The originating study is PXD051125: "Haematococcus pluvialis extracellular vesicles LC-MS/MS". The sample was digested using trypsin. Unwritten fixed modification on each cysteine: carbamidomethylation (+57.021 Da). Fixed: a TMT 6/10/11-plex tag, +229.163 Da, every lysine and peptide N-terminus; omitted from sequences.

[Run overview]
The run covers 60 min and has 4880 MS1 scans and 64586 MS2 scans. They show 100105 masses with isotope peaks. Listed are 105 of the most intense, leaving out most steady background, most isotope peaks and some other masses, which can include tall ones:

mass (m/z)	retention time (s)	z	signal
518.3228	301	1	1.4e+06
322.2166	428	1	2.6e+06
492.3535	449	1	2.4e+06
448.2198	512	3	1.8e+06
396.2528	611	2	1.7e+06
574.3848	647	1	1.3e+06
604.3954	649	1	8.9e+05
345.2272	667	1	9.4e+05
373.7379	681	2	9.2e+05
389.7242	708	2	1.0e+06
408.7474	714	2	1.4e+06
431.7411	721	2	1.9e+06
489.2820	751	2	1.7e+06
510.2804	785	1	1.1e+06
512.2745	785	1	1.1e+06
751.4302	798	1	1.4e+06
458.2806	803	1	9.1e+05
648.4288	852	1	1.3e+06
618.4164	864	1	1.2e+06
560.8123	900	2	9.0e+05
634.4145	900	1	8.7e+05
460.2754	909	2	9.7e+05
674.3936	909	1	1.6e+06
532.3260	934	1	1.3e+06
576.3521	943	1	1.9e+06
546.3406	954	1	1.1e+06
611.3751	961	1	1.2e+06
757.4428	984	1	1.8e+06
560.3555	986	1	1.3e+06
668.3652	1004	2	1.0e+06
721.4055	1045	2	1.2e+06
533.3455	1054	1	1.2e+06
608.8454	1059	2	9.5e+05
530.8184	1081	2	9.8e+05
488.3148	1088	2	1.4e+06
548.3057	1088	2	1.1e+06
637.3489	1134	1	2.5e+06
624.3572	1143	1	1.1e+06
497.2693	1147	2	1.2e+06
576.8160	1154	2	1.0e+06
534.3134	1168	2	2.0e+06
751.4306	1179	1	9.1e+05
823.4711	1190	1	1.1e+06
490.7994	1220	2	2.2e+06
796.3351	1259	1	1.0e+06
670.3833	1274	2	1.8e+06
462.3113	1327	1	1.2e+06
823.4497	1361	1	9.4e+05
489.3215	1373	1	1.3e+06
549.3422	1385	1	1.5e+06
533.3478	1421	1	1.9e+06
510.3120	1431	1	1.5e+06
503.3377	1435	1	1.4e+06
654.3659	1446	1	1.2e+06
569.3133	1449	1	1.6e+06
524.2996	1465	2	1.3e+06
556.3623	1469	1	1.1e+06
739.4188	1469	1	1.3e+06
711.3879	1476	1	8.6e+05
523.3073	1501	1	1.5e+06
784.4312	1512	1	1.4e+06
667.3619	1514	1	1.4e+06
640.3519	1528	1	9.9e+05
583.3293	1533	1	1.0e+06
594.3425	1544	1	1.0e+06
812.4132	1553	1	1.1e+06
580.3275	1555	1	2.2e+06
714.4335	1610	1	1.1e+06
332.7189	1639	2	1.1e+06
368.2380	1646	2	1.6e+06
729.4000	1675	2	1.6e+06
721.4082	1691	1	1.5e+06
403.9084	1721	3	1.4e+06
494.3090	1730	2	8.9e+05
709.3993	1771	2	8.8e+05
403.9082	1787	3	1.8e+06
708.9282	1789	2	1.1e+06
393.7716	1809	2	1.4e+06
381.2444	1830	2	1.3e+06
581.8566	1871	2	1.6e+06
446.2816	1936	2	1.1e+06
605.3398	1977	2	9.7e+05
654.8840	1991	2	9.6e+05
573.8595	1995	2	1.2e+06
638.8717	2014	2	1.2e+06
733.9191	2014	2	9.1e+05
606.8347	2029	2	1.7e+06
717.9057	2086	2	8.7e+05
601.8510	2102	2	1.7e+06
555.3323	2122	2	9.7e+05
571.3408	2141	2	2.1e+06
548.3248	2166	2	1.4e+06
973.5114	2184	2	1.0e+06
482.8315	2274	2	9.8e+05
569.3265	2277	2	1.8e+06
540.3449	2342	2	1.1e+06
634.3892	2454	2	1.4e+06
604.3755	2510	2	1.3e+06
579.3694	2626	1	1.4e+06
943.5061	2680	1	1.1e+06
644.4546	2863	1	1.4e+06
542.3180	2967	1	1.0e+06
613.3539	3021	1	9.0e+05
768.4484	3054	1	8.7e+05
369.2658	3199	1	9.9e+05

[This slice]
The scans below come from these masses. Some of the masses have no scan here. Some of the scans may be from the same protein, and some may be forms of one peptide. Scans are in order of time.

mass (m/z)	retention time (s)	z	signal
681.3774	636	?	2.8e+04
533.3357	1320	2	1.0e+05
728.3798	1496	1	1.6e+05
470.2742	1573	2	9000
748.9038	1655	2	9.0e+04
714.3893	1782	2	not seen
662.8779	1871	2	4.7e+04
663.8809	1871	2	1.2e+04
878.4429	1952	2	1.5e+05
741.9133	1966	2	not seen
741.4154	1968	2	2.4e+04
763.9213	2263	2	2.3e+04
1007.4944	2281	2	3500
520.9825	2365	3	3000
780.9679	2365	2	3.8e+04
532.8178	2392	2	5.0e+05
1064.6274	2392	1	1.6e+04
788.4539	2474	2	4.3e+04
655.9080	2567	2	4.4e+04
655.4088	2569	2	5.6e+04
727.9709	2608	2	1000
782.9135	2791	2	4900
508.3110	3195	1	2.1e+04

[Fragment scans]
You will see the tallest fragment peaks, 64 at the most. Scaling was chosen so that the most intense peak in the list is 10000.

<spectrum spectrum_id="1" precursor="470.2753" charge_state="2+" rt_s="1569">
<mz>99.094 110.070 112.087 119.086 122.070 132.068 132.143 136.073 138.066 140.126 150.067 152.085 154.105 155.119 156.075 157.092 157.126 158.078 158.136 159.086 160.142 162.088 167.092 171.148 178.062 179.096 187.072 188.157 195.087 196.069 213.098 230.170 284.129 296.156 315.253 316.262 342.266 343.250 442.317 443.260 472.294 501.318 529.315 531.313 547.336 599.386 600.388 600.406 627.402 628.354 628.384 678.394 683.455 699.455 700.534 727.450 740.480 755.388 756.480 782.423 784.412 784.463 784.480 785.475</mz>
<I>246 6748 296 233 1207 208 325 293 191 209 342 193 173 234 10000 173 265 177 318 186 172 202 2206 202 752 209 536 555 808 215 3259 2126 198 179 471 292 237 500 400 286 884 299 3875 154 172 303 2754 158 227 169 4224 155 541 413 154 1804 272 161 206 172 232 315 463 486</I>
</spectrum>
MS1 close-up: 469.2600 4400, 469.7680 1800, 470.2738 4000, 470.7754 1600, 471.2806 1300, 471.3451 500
Proposed peptide: IEGVVGH
Confidence: 0.95
Source protein: Peptidase M1 membrane alanine aminopeptidase domain-containing protein (HaLaN_15662, A0A699Z9E0, Haematococcus lacustris)
Peak annotations:
m/z 110.070: imm H
m/z 138.066: y1-H2O
m/z 156.075: y1
m/z 195.087: y2-H2O
m/z 213.098: y2
m/z 230.170: tag ion
m/z 315.253: a1
m/z 343.250: b1
m/z 472.294: b2
m/z 501.318: a3
m/z 529.315: b3
m/z 600.388: a4
m/z 628.384: b4
m/z 699.455: a5
m/z 727.450: b5
m/z 756.480: a6
m/z 784.480: b6

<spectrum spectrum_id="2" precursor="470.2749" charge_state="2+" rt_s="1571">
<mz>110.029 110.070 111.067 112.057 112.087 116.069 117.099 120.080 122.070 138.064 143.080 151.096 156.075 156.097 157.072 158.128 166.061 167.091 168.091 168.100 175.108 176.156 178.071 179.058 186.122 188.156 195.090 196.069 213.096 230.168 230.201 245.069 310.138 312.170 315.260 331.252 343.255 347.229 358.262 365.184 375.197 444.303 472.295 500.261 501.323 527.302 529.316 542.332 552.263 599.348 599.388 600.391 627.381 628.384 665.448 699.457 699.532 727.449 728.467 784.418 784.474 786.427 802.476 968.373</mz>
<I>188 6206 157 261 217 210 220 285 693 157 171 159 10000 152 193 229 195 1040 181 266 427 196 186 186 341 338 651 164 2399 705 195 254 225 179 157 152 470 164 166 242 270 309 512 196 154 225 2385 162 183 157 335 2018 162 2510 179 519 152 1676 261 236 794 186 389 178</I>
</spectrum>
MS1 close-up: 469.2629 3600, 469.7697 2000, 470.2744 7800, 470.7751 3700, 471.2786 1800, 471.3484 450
The same precursor as scan 1 and at about the same time. Shared peaks include scan 1's b1, b2, b3, b4, b5, b6, y1 and y2.
Proposed peptide: IEGVVGH
Confidence: 0.98
Source protein: Peptidase M1 membrane alanine aminopeptidase domain-containing protein (HaLaN_15662, A0A699Z9E0, Haematococcus lacustris)
Peak annotations:
m/z 110.070: imm H
m/z 138.064: y1-H2O
m/z 156.075: y1
m/z 213.096: y2
m/z 230.168: tag ion
m/z 312.170: y3
m/z 315.260: a1
m/z 343.255: b1
m/z 444.303: a2
m/z 472.295: b2
m/z 501.323: a3
m/z 529.316: b3
m/z 600.391: a4
m/z 628.384: b4
m/z 699.457: a5
m/z 727.449: b5
m/z 784.474: b6

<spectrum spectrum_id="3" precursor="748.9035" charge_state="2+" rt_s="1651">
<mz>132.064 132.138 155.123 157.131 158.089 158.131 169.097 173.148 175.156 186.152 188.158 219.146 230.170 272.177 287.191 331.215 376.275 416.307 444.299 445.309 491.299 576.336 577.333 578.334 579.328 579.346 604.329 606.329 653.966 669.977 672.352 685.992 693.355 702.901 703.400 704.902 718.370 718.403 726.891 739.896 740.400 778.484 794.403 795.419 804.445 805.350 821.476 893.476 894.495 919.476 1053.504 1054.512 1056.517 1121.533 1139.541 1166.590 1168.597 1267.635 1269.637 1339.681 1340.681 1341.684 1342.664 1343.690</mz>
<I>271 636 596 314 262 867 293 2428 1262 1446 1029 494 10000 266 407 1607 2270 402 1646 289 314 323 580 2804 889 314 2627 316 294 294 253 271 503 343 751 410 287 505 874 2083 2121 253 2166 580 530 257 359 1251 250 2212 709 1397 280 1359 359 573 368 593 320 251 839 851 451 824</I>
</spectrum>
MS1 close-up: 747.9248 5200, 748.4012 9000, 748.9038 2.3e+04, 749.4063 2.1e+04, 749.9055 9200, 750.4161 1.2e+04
Proposed peptide: TLCVTDSDK
Confidence: 0.99
Source protein: 60S ribosomal protein L38 (HaLaN_03898, A0A699YFM9, Haematococcus lacustris)
Peak annotations:
m/z 230.170: tag ion
m/z 331.215: b1
m/z 376.275: y1
m/z 416.307: a2
m/z 444.299: b2
m/z 491.299: y2
m/z 576.336: a3
m/z 578.334: y3
m/z 604.329: b3
m/z 693.355: y4
m/z 703.400: b4
m/z 739.896: parent-H2O++
m/z 740.400: parent-NH3++
m/z 794.403: y5
m/z 804.445: b5
m/z 893.476: y6
m/z 919.476: b6
m/z 1053.504: y7
m/z 1121.533: b8
m/z 1166.590: y8

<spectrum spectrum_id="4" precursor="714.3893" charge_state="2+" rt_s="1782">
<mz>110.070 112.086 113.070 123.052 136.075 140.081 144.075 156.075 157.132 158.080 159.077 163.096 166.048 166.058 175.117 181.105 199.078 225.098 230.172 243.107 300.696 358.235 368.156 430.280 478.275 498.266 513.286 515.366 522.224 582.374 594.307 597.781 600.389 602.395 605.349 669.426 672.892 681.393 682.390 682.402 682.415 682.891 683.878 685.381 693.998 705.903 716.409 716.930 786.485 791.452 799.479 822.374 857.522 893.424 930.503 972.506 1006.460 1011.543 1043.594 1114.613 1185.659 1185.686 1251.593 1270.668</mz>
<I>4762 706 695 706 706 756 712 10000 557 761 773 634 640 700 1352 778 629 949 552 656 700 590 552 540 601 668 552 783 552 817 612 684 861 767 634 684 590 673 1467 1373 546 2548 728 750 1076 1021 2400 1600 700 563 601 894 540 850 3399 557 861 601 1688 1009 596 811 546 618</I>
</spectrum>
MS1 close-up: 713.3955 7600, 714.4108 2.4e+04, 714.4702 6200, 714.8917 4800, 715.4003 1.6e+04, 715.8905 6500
Proposed peptide: VTIGSQDLAASH
Confidence: 0.99
Source protein: RNA helicase (HaLaN_13879, A0A699ZEE3, Haematococcus lacustris)
Peak annotations:
m/z 110.070: imm H
m/z 156.075: y1
m/z 225.098: y2-H2O
m/z 243.107: y2
m/z 430.280: b2
m/z 498.266: y5
m/z 515.366: a3
m/z 582.374: b4-H2O
m/z 600.389: b4
m/z 930.503: b7
m/z 1043.594: b8
m/z 1114.613: b9
m/z 1185.659: b10

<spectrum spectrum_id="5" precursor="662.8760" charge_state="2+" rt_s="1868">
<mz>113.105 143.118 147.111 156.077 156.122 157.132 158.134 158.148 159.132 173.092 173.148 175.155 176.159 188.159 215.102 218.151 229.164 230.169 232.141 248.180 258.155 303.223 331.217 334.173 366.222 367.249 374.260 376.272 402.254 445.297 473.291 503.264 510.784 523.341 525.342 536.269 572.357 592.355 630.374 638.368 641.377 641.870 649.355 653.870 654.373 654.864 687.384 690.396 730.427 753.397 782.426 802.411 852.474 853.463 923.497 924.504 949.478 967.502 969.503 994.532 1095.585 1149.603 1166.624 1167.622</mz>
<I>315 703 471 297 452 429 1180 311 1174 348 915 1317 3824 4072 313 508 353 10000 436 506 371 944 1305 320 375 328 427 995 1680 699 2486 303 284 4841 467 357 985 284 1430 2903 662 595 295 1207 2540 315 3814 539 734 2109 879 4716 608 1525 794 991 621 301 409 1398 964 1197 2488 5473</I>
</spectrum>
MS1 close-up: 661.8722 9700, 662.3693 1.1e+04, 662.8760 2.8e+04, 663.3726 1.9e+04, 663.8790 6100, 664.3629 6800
Proposed peptide: TAAVDDFK
Confidence: 0.99
Source protein: RNA helicase (HaLaN_13879, A0A699ZEE3, Haematococcus lacustris)
Peak annotations:
m/z 215.102: int. VD
m/z 230.169: tag ion
m/z 303.223: a1
m/z 331.217: b1
m/z 374.260: a2
m/z 376.272: y1
m/z 402.254: b2
m/z 445.297: a3
m/z 473.291: b3
m/z 523.341: y2
m/z 572.357: b4
m/z 638.368: y3
m/z 653.870: parent-H2O++
m/z 687.384: b5
m/z 753.397: y4
m/z 802.411: b6
m/z 923.497: y6
m/z 949.478: b7
m/z 994.532: y7

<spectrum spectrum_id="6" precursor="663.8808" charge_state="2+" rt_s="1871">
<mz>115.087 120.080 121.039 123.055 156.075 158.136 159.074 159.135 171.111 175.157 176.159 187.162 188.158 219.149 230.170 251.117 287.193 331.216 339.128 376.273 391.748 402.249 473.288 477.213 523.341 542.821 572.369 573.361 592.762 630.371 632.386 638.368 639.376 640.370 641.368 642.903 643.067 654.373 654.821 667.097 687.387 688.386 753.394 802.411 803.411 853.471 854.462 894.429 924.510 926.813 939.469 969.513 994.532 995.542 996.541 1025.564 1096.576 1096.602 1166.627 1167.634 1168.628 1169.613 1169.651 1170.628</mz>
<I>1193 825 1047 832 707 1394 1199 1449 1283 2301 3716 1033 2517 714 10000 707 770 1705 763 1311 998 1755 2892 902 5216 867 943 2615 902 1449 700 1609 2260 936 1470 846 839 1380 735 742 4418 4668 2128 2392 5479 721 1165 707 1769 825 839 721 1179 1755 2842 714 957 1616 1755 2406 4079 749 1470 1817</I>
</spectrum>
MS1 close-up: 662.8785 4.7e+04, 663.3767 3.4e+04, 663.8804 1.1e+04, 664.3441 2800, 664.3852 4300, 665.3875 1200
Proposed peptide: TAAVDDFK selected as M+2
Confidence: 0.99
Source protein: RNA helicase (HaLaN_13879, A0A699ZEE3, Haematococcus lacustris)
Peak annotations:
m/z 120.080: imm F
m/z 230.170: tag ion
m/z 331.216: b1
m/z 376.273: y1
m/z 402.249: b2
m/z 473.288: b3
m/z 523.341: y2
m/z 638.368: y3
m/z 639.376: y3 13C
m/z 687.387: b5
m/z 688.386: b5 13C
m/z 753.394: y4
m/z 802.411: b6
m/z 803.411: b6 13C
m/z 994.532: y7
m/z 995.542: y7 13C
m/z 996.541: y7 13C2

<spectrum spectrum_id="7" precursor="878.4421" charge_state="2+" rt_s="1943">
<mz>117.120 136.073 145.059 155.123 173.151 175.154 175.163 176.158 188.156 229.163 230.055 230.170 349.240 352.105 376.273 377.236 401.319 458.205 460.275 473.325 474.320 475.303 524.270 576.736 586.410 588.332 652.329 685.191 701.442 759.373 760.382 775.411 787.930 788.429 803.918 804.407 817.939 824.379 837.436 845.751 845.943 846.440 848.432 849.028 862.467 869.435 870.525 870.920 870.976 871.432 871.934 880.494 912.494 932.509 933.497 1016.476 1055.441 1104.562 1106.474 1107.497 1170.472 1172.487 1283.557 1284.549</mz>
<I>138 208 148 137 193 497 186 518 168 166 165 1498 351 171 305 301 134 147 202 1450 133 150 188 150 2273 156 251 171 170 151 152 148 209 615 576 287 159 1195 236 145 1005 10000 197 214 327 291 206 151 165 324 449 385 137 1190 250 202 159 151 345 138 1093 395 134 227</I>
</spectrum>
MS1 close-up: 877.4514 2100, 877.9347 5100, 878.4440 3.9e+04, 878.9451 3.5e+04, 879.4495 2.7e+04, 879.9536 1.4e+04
Proposed peptide: FM[Oxidation]QGDACDLPK
Confidence: 0.99
Source protein: Methyltransf_25 domain-containing protein (HaLaN_02809, A0A699YF08, Haematococcus lacustris)
Peak annotations:
m/z 230.170: tag ion
m/z 349.240: a1
m/z 376.273: y1
m/z 377.236: b1
m/z 460.275: b2-CH4SO
m/z 473.325: y2
m/z 524.270: b2
m/z 586.410: y3
m/z 588.332: b3-CH4SO
m/z 652.329: b3
m/z 701.442: y4
m/z 760.382: b5-CH4SO
m/z 824.379: b5
m/z 846.440: parent-CH4SO++
m/z 869.435: parent-H2O++
m/z 932.509: y6
m/z 1055.441: b7
m/z 1104.562: y8
m/z 1106.474: b8-CH4SO
m/z 1170.472: b8
m/z 1283.557: b9

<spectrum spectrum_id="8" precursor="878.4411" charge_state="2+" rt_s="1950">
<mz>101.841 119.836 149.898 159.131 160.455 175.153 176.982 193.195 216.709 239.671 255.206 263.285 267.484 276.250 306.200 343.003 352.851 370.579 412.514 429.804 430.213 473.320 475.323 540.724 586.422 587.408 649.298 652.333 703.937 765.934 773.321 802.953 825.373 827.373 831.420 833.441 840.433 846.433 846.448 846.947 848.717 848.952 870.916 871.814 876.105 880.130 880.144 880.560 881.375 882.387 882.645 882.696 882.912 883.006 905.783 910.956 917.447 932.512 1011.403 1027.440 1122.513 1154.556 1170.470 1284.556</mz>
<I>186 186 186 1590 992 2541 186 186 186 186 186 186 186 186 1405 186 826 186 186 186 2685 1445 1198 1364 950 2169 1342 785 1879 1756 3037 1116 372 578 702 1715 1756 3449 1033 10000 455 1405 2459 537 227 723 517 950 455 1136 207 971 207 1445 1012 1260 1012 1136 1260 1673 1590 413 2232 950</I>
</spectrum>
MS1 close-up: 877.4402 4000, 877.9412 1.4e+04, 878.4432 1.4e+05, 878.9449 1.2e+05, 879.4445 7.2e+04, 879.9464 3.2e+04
The same precursor as scan 7 and at about the same time. The peaks in common include that scan's b3, b8, y2, y3 and y6.
Proposed peptide: FM[Oxidation]QGDACDLPK
Confidence: 0.90
Source protein: Methyltransf_25 domain-containing protein (HaLaN_02809, A0A699YF08, Haematococcus lacustris)
Peak annotations:
m/z 473.320: y2
m/z 586.422: y3
m/z 652.333: b3
m/z 831.420: b6-CH4SO
m/z 846.448: parent-CH4SO++
m/z 932.512: y6
m/z 1170.470: b8

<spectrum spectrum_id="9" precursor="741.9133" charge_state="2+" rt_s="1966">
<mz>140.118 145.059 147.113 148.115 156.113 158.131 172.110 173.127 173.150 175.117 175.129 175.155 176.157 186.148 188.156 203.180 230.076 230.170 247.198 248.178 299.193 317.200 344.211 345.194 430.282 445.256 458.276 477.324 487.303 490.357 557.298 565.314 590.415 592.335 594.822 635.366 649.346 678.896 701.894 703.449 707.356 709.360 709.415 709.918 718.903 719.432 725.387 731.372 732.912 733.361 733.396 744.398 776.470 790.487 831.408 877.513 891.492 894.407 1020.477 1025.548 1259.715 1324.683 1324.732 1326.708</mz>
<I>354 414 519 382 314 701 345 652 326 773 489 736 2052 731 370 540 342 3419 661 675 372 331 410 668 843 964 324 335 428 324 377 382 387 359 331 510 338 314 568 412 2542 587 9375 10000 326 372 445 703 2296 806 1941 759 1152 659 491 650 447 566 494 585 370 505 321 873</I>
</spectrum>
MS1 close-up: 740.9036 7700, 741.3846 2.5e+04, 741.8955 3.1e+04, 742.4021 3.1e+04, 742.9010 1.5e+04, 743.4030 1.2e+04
Proposed peptide: DLM[Oxidation]SSDVLK selected as M+1
Confidence: 0.70
Next best: something else, probability 0.30
Source protein: RNA helicase (HaLaN_13879, A0A699ZEE3, Haematococcus lacustris), if the peptide is right
Peak annotations:
m/z 230.170: tag ion
m/z 317.200: a1
m/z 345.194: b1
m/z 430.282: a2
m/z 458.276: b2
m/z 703.449: y4
m/z 709.415: parent-CH4SO++
m/z 709.918: parent-CH4SO++ 13C
m/z 732.912: parent-NH3++
m/z 790.487: y5
m/z 877.513: y6
m/z 894.407: b6

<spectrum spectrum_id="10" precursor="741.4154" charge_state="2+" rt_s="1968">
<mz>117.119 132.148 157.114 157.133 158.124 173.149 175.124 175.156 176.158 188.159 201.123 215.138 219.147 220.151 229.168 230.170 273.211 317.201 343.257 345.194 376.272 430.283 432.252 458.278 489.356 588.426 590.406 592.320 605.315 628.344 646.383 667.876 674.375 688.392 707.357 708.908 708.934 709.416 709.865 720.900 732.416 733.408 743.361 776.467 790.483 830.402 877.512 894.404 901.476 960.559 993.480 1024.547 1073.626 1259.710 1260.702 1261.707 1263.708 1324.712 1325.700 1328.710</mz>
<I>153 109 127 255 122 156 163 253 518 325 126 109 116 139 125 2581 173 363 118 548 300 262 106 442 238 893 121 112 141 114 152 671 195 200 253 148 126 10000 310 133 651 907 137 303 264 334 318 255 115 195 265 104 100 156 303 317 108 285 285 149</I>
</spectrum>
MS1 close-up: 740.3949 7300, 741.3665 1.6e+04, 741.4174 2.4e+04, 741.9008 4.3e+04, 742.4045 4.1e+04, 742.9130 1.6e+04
Proposed peptide: DLM[Oxidation]SSDVLK
Confidence: 0.99
Source protein: RNA helicase (HaLaN_13879, A0A699ZEE3, Haematococcus lacustris)
Peak annotations:
m/z 230.170: tag ion
m/z 317.201: a1
m/z 345.194: b1
m/z 376.272: y1
m/z 430.283: a2
m/z 458.278: b2
m/z 489.356: y2
m/z 588.426: y3
m/z 605.315: b3
m/z 628.344: b4-CH4SO
m/z 709.416: parent-CH4SO++
m/z 732.416: parent-H2O++
m/z 790.483: y5
m/z 830.402: b6-CH4SO
m/z 877.512: y6
m/z 894.404: b6
m/z 993.480: b7
m/z 1024.547: y7

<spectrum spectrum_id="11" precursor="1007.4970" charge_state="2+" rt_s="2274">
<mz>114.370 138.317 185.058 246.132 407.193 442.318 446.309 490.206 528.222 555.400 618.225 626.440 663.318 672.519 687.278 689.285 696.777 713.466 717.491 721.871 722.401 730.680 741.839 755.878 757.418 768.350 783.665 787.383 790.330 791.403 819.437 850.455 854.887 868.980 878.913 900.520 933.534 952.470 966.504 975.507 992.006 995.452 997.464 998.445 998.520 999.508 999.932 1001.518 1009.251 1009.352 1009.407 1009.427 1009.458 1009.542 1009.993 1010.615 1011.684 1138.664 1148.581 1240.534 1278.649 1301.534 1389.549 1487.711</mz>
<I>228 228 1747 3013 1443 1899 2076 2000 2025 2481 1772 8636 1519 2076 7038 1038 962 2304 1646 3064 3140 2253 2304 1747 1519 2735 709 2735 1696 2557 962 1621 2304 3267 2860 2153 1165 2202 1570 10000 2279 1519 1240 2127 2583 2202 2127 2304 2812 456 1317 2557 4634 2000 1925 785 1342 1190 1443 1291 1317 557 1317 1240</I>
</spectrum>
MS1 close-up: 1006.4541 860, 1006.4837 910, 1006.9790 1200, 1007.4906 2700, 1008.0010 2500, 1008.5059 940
Proposed peptide: LVLASPETATDM[Oxidation]DYSR
Confidence: 0.90
Source protein: Peptidase M1 membrane alanine aminopeptidase domain-containing protein (HaLaN_15662, A0A699Z9E0, Haematococcus lacustris)
Peak annotations:
m/z 407.193: y3-H2O
m/z 442.318: b2
m/z 555.400: b3
m/z 626.440: b4
m/z 687.278: y5
m/z 713.466: b5
m/z 1301.534: y11

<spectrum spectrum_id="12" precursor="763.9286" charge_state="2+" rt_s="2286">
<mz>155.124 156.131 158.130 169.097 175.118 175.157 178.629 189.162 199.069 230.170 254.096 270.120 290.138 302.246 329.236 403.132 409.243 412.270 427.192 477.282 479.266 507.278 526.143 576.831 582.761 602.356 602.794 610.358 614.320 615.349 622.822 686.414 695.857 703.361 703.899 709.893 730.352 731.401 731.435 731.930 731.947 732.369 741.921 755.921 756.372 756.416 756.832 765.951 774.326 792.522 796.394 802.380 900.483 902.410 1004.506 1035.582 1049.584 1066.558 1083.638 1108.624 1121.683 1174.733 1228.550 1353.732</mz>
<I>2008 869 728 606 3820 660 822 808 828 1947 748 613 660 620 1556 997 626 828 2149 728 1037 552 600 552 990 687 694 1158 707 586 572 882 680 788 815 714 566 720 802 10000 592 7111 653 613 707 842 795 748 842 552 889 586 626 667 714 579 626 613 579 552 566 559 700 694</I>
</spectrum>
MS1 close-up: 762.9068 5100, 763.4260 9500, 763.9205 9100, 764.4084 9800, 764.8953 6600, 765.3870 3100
Proposed peptide: VM[Oxidation]PIIGLNPGDR
Confidence: 0.70
Next best: something else, probability 0.30
Source protein: Uncharacterized protein (HaLaN_21751, A0A699ZMH6, Haematococcus lacustris), if the peptide is right
Peak annotations:
m/z 175.118: y1
m/z 230.170: tag ion
m/z 329.236: b1
m/z 427.192: y4-NH3
m/z 686.414: b4
m/z 731.930: parent-CH4SO++
m/z 792.522: b6-CH4SO
m/z 1083.638: b8

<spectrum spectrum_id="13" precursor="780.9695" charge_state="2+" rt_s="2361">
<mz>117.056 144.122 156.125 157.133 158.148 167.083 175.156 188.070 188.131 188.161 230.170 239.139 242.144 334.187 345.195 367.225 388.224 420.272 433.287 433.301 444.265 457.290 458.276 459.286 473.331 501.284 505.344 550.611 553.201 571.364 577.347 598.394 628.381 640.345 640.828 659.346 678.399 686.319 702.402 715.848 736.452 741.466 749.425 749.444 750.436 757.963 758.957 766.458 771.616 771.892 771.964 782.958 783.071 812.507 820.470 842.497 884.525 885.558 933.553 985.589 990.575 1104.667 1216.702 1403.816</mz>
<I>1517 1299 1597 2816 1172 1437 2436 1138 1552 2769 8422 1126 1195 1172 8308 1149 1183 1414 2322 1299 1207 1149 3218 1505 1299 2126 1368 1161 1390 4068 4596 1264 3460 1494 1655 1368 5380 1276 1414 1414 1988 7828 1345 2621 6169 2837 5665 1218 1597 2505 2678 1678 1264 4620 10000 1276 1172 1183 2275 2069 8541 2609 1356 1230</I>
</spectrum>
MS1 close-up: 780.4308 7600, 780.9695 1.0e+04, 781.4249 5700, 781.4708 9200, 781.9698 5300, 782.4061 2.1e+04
Proposed peptide: DLIGIAATGSGK
Confidence: 0.99
Source protein: RNA helicase (HaLaN_13879, A0A699ZEE3, Haematococcus lacustris)
Peak annotations:
m/z 230.170: tag ion
m/z 345.195: b1
m/z 433.301: y2
m/z 458.276: b2
m/z 571.364: b3
m/z 577.347: y4
m/z 628.381: b4
m/z 678.399: y5
m/z 741.466: b5
m/z 749.444: y6
m/z 771.964: parent-H2O++
m/z 812.507: b6
m/z 820.470: y7
m/z 933.553: y8
m/z 990.575: y9

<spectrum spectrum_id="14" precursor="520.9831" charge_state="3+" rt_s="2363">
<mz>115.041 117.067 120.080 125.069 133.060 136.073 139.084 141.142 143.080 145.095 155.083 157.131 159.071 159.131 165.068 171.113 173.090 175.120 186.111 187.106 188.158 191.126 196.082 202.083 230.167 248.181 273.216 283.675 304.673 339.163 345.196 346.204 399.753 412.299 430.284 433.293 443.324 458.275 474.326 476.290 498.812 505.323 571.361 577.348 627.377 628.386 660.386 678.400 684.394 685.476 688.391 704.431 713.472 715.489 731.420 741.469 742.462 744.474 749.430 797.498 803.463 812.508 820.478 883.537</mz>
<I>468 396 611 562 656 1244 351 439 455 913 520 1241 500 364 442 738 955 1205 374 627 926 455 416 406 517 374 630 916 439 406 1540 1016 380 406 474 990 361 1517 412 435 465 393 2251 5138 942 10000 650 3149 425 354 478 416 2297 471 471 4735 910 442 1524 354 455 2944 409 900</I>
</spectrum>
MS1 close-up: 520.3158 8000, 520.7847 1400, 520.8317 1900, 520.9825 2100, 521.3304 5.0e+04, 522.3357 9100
Same neutral mass as scan 13, in a different charge state and at about the same time. The peaks in common include that scan's b4, b5, b6, y2, y4, y5, y6 and y7.
Proposed peptide: DLIGIAATGSGK
Confidence: 0.99
Source protein: RNA helicase (HaLaN_13879, A0A699ZEE3, Haematococcus lacustris)
Peak annotations:
m/z 143.080: int. AA
m/z 145.095: int. AT-CO
m/z 155.083: int. AT-H2O
m/z 171.113: int. IG
m/z 173.090: int. AT
m/z 202.083: int. GSG
m/z 230.167: tag ion
m/z 345.196: b1
m/z 430.284: a2
m/z 433.293: y2
m/z 458.275: b2
m/z 571.361: b3
m/z 577.348: y4
m/z 628.386: b4
m/z 660.386: y5-H2O
m/z 678.400: y5
m/z 713.472: a5
m/z 731.420: y6-H2O
m/z 741.469: b5
m/z 749.430: y6
m/z 812.508: b6
m/z 820.478: y7
m/z 883.537: b7

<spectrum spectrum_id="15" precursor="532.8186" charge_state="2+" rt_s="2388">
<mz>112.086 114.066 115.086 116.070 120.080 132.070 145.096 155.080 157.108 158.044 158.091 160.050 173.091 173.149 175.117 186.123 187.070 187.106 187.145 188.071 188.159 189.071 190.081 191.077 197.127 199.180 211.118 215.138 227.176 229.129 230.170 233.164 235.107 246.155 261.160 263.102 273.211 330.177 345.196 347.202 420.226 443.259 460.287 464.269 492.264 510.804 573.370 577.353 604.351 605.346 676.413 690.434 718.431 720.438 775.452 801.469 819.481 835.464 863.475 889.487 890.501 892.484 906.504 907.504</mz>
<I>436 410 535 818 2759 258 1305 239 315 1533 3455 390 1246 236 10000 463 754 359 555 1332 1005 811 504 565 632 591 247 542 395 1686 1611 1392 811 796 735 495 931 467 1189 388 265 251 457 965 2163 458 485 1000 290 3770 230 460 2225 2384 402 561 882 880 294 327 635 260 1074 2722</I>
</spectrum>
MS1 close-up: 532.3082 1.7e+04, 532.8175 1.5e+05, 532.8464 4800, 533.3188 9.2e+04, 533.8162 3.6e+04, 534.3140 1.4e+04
Proposed peptide: DFLLTAR
Confidence: 0.98
Source protein: 60S ribosomal protein L38 (HaLaN_03898, A0A699YFM9, Haematococcus lacustris)
Peak annotations:
m/z 112.086: imm R-NH3
m/z 120.080: imm F
m/z 145.096: int. TA-CO
m/z 155.080: int. TA-H2O
m/z 157.108: y1-H2O
m/z 158.091: y1-NH3
m/z 173.091: int. TA
m/z 175.117: y1
m/z 187.145: int. LT-CO
m/z 197.127: int. LT-H2O
m/z 199.180: int. LL-CO
m/z 215.138: int. LT
m/z 227.176: int. LL
m/z 229.129: y2-NH3
m/z 230.170: tag ion
m/z 233.164: int. FL-CO
m/z 246.155: y2
m/z 261.160: int. FL
m/z 330.177: y3-NH3
m/z 345.196: b1
m/z 347.202: y3
m/z 443.259: y4-NH3
m/z 460.287: y4
m/z 464.269: a2
m/z 492.264: b2
m/z 573.370: y5
m/z 577.353: a3
m/z 605.346: b3
m/z 690.434: a4
m/z 718.431: b4
m/z 720.438: y6
m/z 801.469: b5-H2O
m/z 819.481: b5

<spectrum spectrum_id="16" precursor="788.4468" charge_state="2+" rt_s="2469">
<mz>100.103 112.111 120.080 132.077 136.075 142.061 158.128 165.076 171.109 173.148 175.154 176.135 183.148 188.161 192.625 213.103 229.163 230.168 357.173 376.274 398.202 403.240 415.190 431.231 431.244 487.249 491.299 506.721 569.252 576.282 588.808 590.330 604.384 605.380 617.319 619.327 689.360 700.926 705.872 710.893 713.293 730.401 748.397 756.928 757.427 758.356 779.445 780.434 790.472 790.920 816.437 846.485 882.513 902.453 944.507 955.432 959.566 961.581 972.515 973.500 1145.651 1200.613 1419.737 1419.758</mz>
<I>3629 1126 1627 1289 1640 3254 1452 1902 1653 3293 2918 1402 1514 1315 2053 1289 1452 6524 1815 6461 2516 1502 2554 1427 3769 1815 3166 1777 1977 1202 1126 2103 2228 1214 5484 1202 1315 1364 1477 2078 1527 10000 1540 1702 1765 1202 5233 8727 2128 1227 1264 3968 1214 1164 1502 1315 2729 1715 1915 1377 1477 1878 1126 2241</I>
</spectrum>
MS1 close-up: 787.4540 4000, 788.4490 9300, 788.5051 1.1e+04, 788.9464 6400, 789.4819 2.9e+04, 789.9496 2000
Proposed peptide: SNWLGGQLDK
Confidence: 0.99
Source protein: Methyltransf_25 domain-containing protein (HaLaN_02809, A0A699YF08, Haematococcus lacustris)
Peak annotations:
m/z 230.168: tag ion
m/z 357.173: int. QLD
m/z 376.274: y1
m/z 431.244: b2
m/z 491.299: y2
m/z 604.384: y3
m/z 617.319: b3
m/z 730.401: b4
m/z 779.445: parent-H2O++
m/z 846.485: y6
m/z 944.507: a7
m/z 959.566: y7
m/z 972.515: b7
m/z 1145.651: y8
m/z 1200.613: b9

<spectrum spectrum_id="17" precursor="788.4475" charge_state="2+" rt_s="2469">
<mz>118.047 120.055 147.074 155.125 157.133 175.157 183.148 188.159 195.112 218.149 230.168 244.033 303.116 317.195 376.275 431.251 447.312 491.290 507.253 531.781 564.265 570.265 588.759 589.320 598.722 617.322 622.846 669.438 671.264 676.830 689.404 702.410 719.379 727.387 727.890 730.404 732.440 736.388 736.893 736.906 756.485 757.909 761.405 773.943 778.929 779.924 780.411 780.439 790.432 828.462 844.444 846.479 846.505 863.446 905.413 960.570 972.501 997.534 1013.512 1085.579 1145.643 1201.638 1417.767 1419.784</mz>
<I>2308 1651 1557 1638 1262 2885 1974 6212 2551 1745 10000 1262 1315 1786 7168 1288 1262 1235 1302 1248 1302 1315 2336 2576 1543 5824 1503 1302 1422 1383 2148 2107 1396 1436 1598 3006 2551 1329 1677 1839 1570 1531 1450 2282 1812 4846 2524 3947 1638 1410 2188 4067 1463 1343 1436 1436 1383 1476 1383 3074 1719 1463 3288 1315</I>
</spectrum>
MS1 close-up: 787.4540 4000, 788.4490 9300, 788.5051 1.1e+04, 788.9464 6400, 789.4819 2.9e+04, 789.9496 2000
Same precursor as scan 16 and at about the same time. Recurring here: scan 16's b3, b4, b7, y1, y6 and y8.
Proposed peptide: SNWLGGQLDK
Confidence: 0.99
Source protein: Methyltransf_25 domain-containing protein (HaLaN_02809, A0A699YF08, Haematococcus lacustris)
Peak annotations:
m/z 230.168: tag ion
m/z 317.195: b1
m/z 376.275: y1
m/z 589.320: a3
m/z 617.322: b3
m/z 702.410: a4
m/z 730.404: b4
m/z 732.440: y4
m/z 779.924: parent-NH3++
m/z 828.462: y6-H2O
m/z 844.444: b6
m/z 846.479: y6
m/z 972.501: b7
m/z 1085.579: b8
m/z 1145.643: y8

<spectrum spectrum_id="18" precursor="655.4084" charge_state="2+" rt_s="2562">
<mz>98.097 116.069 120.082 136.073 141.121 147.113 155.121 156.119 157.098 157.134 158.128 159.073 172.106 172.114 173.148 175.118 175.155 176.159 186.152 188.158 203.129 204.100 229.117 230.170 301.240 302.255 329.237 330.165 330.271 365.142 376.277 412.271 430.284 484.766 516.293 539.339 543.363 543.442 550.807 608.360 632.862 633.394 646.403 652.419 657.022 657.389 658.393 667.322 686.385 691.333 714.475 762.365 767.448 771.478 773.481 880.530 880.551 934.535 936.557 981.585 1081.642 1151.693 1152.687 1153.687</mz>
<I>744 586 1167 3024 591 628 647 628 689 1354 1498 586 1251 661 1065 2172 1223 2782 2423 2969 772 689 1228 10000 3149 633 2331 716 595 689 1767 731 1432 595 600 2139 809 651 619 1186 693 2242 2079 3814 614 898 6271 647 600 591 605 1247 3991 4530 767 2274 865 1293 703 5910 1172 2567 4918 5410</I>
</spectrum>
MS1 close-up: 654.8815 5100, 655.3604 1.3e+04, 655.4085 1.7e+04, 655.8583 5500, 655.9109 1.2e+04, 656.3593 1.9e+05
Proposed peptide: VTLDLYK
Confidence: 0.85
Next best: something else, probability 0.15
Source protein: Pre-mRNA-splicing factor SLU7 (HaLaN_03083, A0A699YMY9, Haematococcus lacustris)
Peak annotations:
m/z 230.170: tag ion
m/z 301.240: a1
m/z 329.237: b1
m/z 330.165: int. TLD
m/z 376.277: y1
m/z 412.271: b2-H2O
m/z 430.284: b2
m/z 539.339: y2
m/z 543.363: b3
m/z 646.403: parent-H2O++
m/z 652.419: y3
m/z 658.393: b4
m/z 767.448: y4
m/z 771.478: b5
m/z 880.530: y5
m/z 934.535: b6
m/z 981.585: y6

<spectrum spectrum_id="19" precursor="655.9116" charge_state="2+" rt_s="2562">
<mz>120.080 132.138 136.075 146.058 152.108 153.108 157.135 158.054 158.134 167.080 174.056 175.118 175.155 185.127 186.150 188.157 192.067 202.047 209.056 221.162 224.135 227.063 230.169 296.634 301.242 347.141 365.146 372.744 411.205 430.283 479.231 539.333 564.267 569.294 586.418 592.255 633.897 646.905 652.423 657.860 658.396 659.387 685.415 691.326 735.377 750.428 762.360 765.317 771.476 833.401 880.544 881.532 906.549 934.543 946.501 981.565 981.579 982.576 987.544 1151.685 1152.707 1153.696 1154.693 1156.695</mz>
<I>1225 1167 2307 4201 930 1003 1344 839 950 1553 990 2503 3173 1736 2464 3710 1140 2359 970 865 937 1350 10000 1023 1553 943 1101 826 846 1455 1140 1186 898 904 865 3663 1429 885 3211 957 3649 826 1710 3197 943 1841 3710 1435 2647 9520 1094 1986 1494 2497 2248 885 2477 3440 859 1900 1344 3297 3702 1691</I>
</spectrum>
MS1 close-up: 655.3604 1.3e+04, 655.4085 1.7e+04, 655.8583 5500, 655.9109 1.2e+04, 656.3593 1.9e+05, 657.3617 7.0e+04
Proposed peptide: VTLDLYK selected as M+1
Confidence: 0.95
Source protein: Pre-mRNA-splicing factor SLU7 (HaLaN_03083, A0A699YMY9, Haematococcus lacustris)
Peak annotations:
m/z 136.075: imm Y
m/z 230.169: tag ion
m/z 301.242: a1
m/z 430.283: b2
m/z 539.333: y2
m/z 646.905: parent-NH3++
m/z 652.423: y3
m/z 658.396: b4
m/z 750.428: y4-NH3
m/z 771.476: b5
m/z 880.544: y5
m/z 906.549: a6
m/z 934.543: b6
m/z 981.579: y6
m/z 982.576: y6 13C

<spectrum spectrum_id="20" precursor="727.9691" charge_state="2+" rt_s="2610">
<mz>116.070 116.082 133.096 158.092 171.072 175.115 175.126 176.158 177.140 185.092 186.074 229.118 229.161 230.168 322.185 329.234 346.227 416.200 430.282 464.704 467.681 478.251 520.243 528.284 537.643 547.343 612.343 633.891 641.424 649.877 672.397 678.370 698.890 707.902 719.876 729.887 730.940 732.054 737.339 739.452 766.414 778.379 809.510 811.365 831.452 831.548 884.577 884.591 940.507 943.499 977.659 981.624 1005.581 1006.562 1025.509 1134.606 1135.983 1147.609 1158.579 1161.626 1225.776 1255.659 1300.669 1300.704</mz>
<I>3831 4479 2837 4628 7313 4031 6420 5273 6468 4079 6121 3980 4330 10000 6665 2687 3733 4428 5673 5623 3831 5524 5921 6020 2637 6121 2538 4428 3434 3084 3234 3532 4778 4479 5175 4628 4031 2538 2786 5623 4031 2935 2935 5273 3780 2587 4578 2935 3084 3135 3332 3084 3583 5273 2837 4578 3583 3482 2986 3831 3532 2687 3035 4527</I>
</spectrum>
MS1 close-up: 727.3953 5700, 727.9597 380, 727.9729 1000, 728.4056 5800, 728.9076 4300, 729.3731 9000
Proposed peptide: none found

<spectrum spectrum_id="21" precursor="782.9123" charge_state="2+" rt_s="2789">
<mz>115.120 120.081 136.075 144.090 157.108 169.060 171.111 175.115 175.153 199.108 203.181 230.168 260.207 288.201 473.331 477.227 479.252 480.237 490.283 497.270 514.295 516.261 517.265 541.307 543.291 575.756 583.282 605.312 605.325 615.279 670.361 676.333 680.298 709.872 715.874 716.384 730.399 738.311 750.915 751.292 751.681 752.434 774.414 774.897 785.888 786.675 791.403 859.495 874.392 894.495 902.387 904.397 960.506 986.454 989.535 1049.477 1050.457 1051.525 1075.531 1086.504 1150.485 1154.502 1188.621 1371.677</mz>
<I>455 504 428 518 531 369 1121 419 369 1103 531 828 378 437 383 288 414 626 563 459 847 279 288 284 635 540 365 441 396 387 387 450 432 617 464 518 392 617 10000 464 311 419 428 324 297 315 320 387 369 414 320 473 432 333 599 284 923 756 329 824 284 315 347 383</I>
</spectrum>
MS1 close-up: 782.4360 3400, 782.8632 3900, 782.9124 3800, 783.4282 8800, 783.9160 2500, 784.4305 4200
Proposed peptide: M[Oxidation]LDLGFEPEIR
Confidence: 0.90
Source protein: RNA helicase (HaLaN_13879, A0A699ZEE3, Haematococcus lacustris)
Peak annotations:
m/z 120.081: imm F
m/z 157.108: y1-H2O
m/z 175.115: y1
m/z 230.168: tag ion
m/z 288.201: y2
m/z 490.283: b2
m/z 497.270: y4-NH3
m/z 514.295: y4
m/z 605.312: b3
m/z 750.915: parent-CH4SO++
m/z 960.506: y8
m/z 1051.525: b7
m/z 1075.531: y9
m/z 1188.621: y10

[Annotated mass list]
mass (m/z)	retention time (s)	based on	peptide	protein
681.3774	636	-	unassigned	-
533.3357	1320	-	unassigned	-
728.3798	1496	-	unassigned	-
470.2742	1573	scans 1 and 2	IEGVVGH	Peptidase M1 membrane alanine aminopeptidase domain-containing protein (A0A699Z9E0)
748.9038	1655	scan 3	TLCVTDSDK	60S ribosomal protein L38 (A0A699YFM9)
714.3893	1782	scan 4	VTIGSQDLAASH	RNA helicase (A0A699ZEE3)
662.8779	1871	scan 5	TAAVDDFK	RNA helicase (A0A699ZEE3)
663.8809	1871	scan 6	TAAVDDFK selected as M+2	RNA helicase (A0A699ZEE3)
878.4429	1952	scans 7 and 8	FM[Oxidation]QGDACDLPK	Methyltransf_25 domain-containing protein (A0A699YF08)
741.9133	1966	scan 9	DLM[Oxidation]SSDVLK selected as M+1 (uncertain)	RNA helicase (A0A699ZEE3), if the peptide is right
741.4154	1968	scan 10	DLM[Oxidation]SSDVLK	RNA helicase (A0A699ZEE3)
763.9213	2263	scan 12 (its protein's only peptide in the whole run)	VM[Oxidation]PIIGLNPGDR (uncertain)	Uncharacterized protein (A0A699ZMH6), if the peptide is right (rests on one peptide)
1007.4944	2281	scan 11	LVLASPETATDM[Oxidation]DYSR	Peptidase M1 membrane alanine aminopeptidase domain-containing protein (A0A699Z9E0)
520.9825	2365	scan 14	DLIGIAATGSGK	RNA helicase (A0A699ZEE3)
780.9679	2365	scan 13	DLIGIAATGSGK	RNA helicase (A0A699ZEE3)
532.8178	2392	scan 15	DFLLTAR	60S ribosomal protein L38 (A0A699YFM9)
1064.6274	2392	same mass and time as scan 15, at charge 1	DFLLTAR	60S ribosomal protein L38 (A0A699YFM9)
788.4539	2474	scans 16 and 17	SNWLGGQLDK	Methyltransf_25 domain-containing protein (A0A699YF08)
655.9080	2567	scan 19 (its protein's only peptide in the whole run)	VTLDLYK selected as M+1	Pre-mRNA-splicing factor SLU7 (A0A699YMY9) (rests on one peptide)
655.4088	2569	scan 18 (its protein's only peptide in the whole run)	VTLDLYK	Pre-mRNA-splicing factor SLU7 (A0A699YMY9) (rests on one peptide)
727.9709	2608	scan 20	unassigned	-
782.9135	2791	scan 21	M[Oxidation]LDLGFEPEIR	RNA helicase (A0A699ZEE3)
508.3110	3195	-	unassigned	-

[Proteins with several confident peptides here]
- Scans 1, 2 and 11: 2 peptides of Peptidase M1 membrane alanine aminopeptidase domain-containing protein (HaLaN_15662, A0A699Z9E0, Haematococcus lacustris). These scans cover residues 127-149 of its 225 residues.
- Scans 3 and 15: 2 peptides of 60S ribosomal protein L38 (HaLaN_03898, A0A699YFM9, Haematococcus lacustris). These scans cover residues 10-16 and 44-52 of its 63 residues.
- Scans 4, 5, 6, 10, 13, 14 and 21: 5 peptides of RNA helicase (HaLaN_13879, A0A699ZEE3, Haematococcus lacustris). These scans cover residues 12-23, 86-94, 100-110, 147-158 and 228-235 of its 358 residues. Scan 9 may belong here too.
- Scans 7, 8, 16 and 17: 2 peptides of Methyltransf_25 domain-containing protein (HaLaN_02809, A0A699YF08, Haematococcus lacustris). These scans cover residues 79-89 and 142-151 of its 160 residues.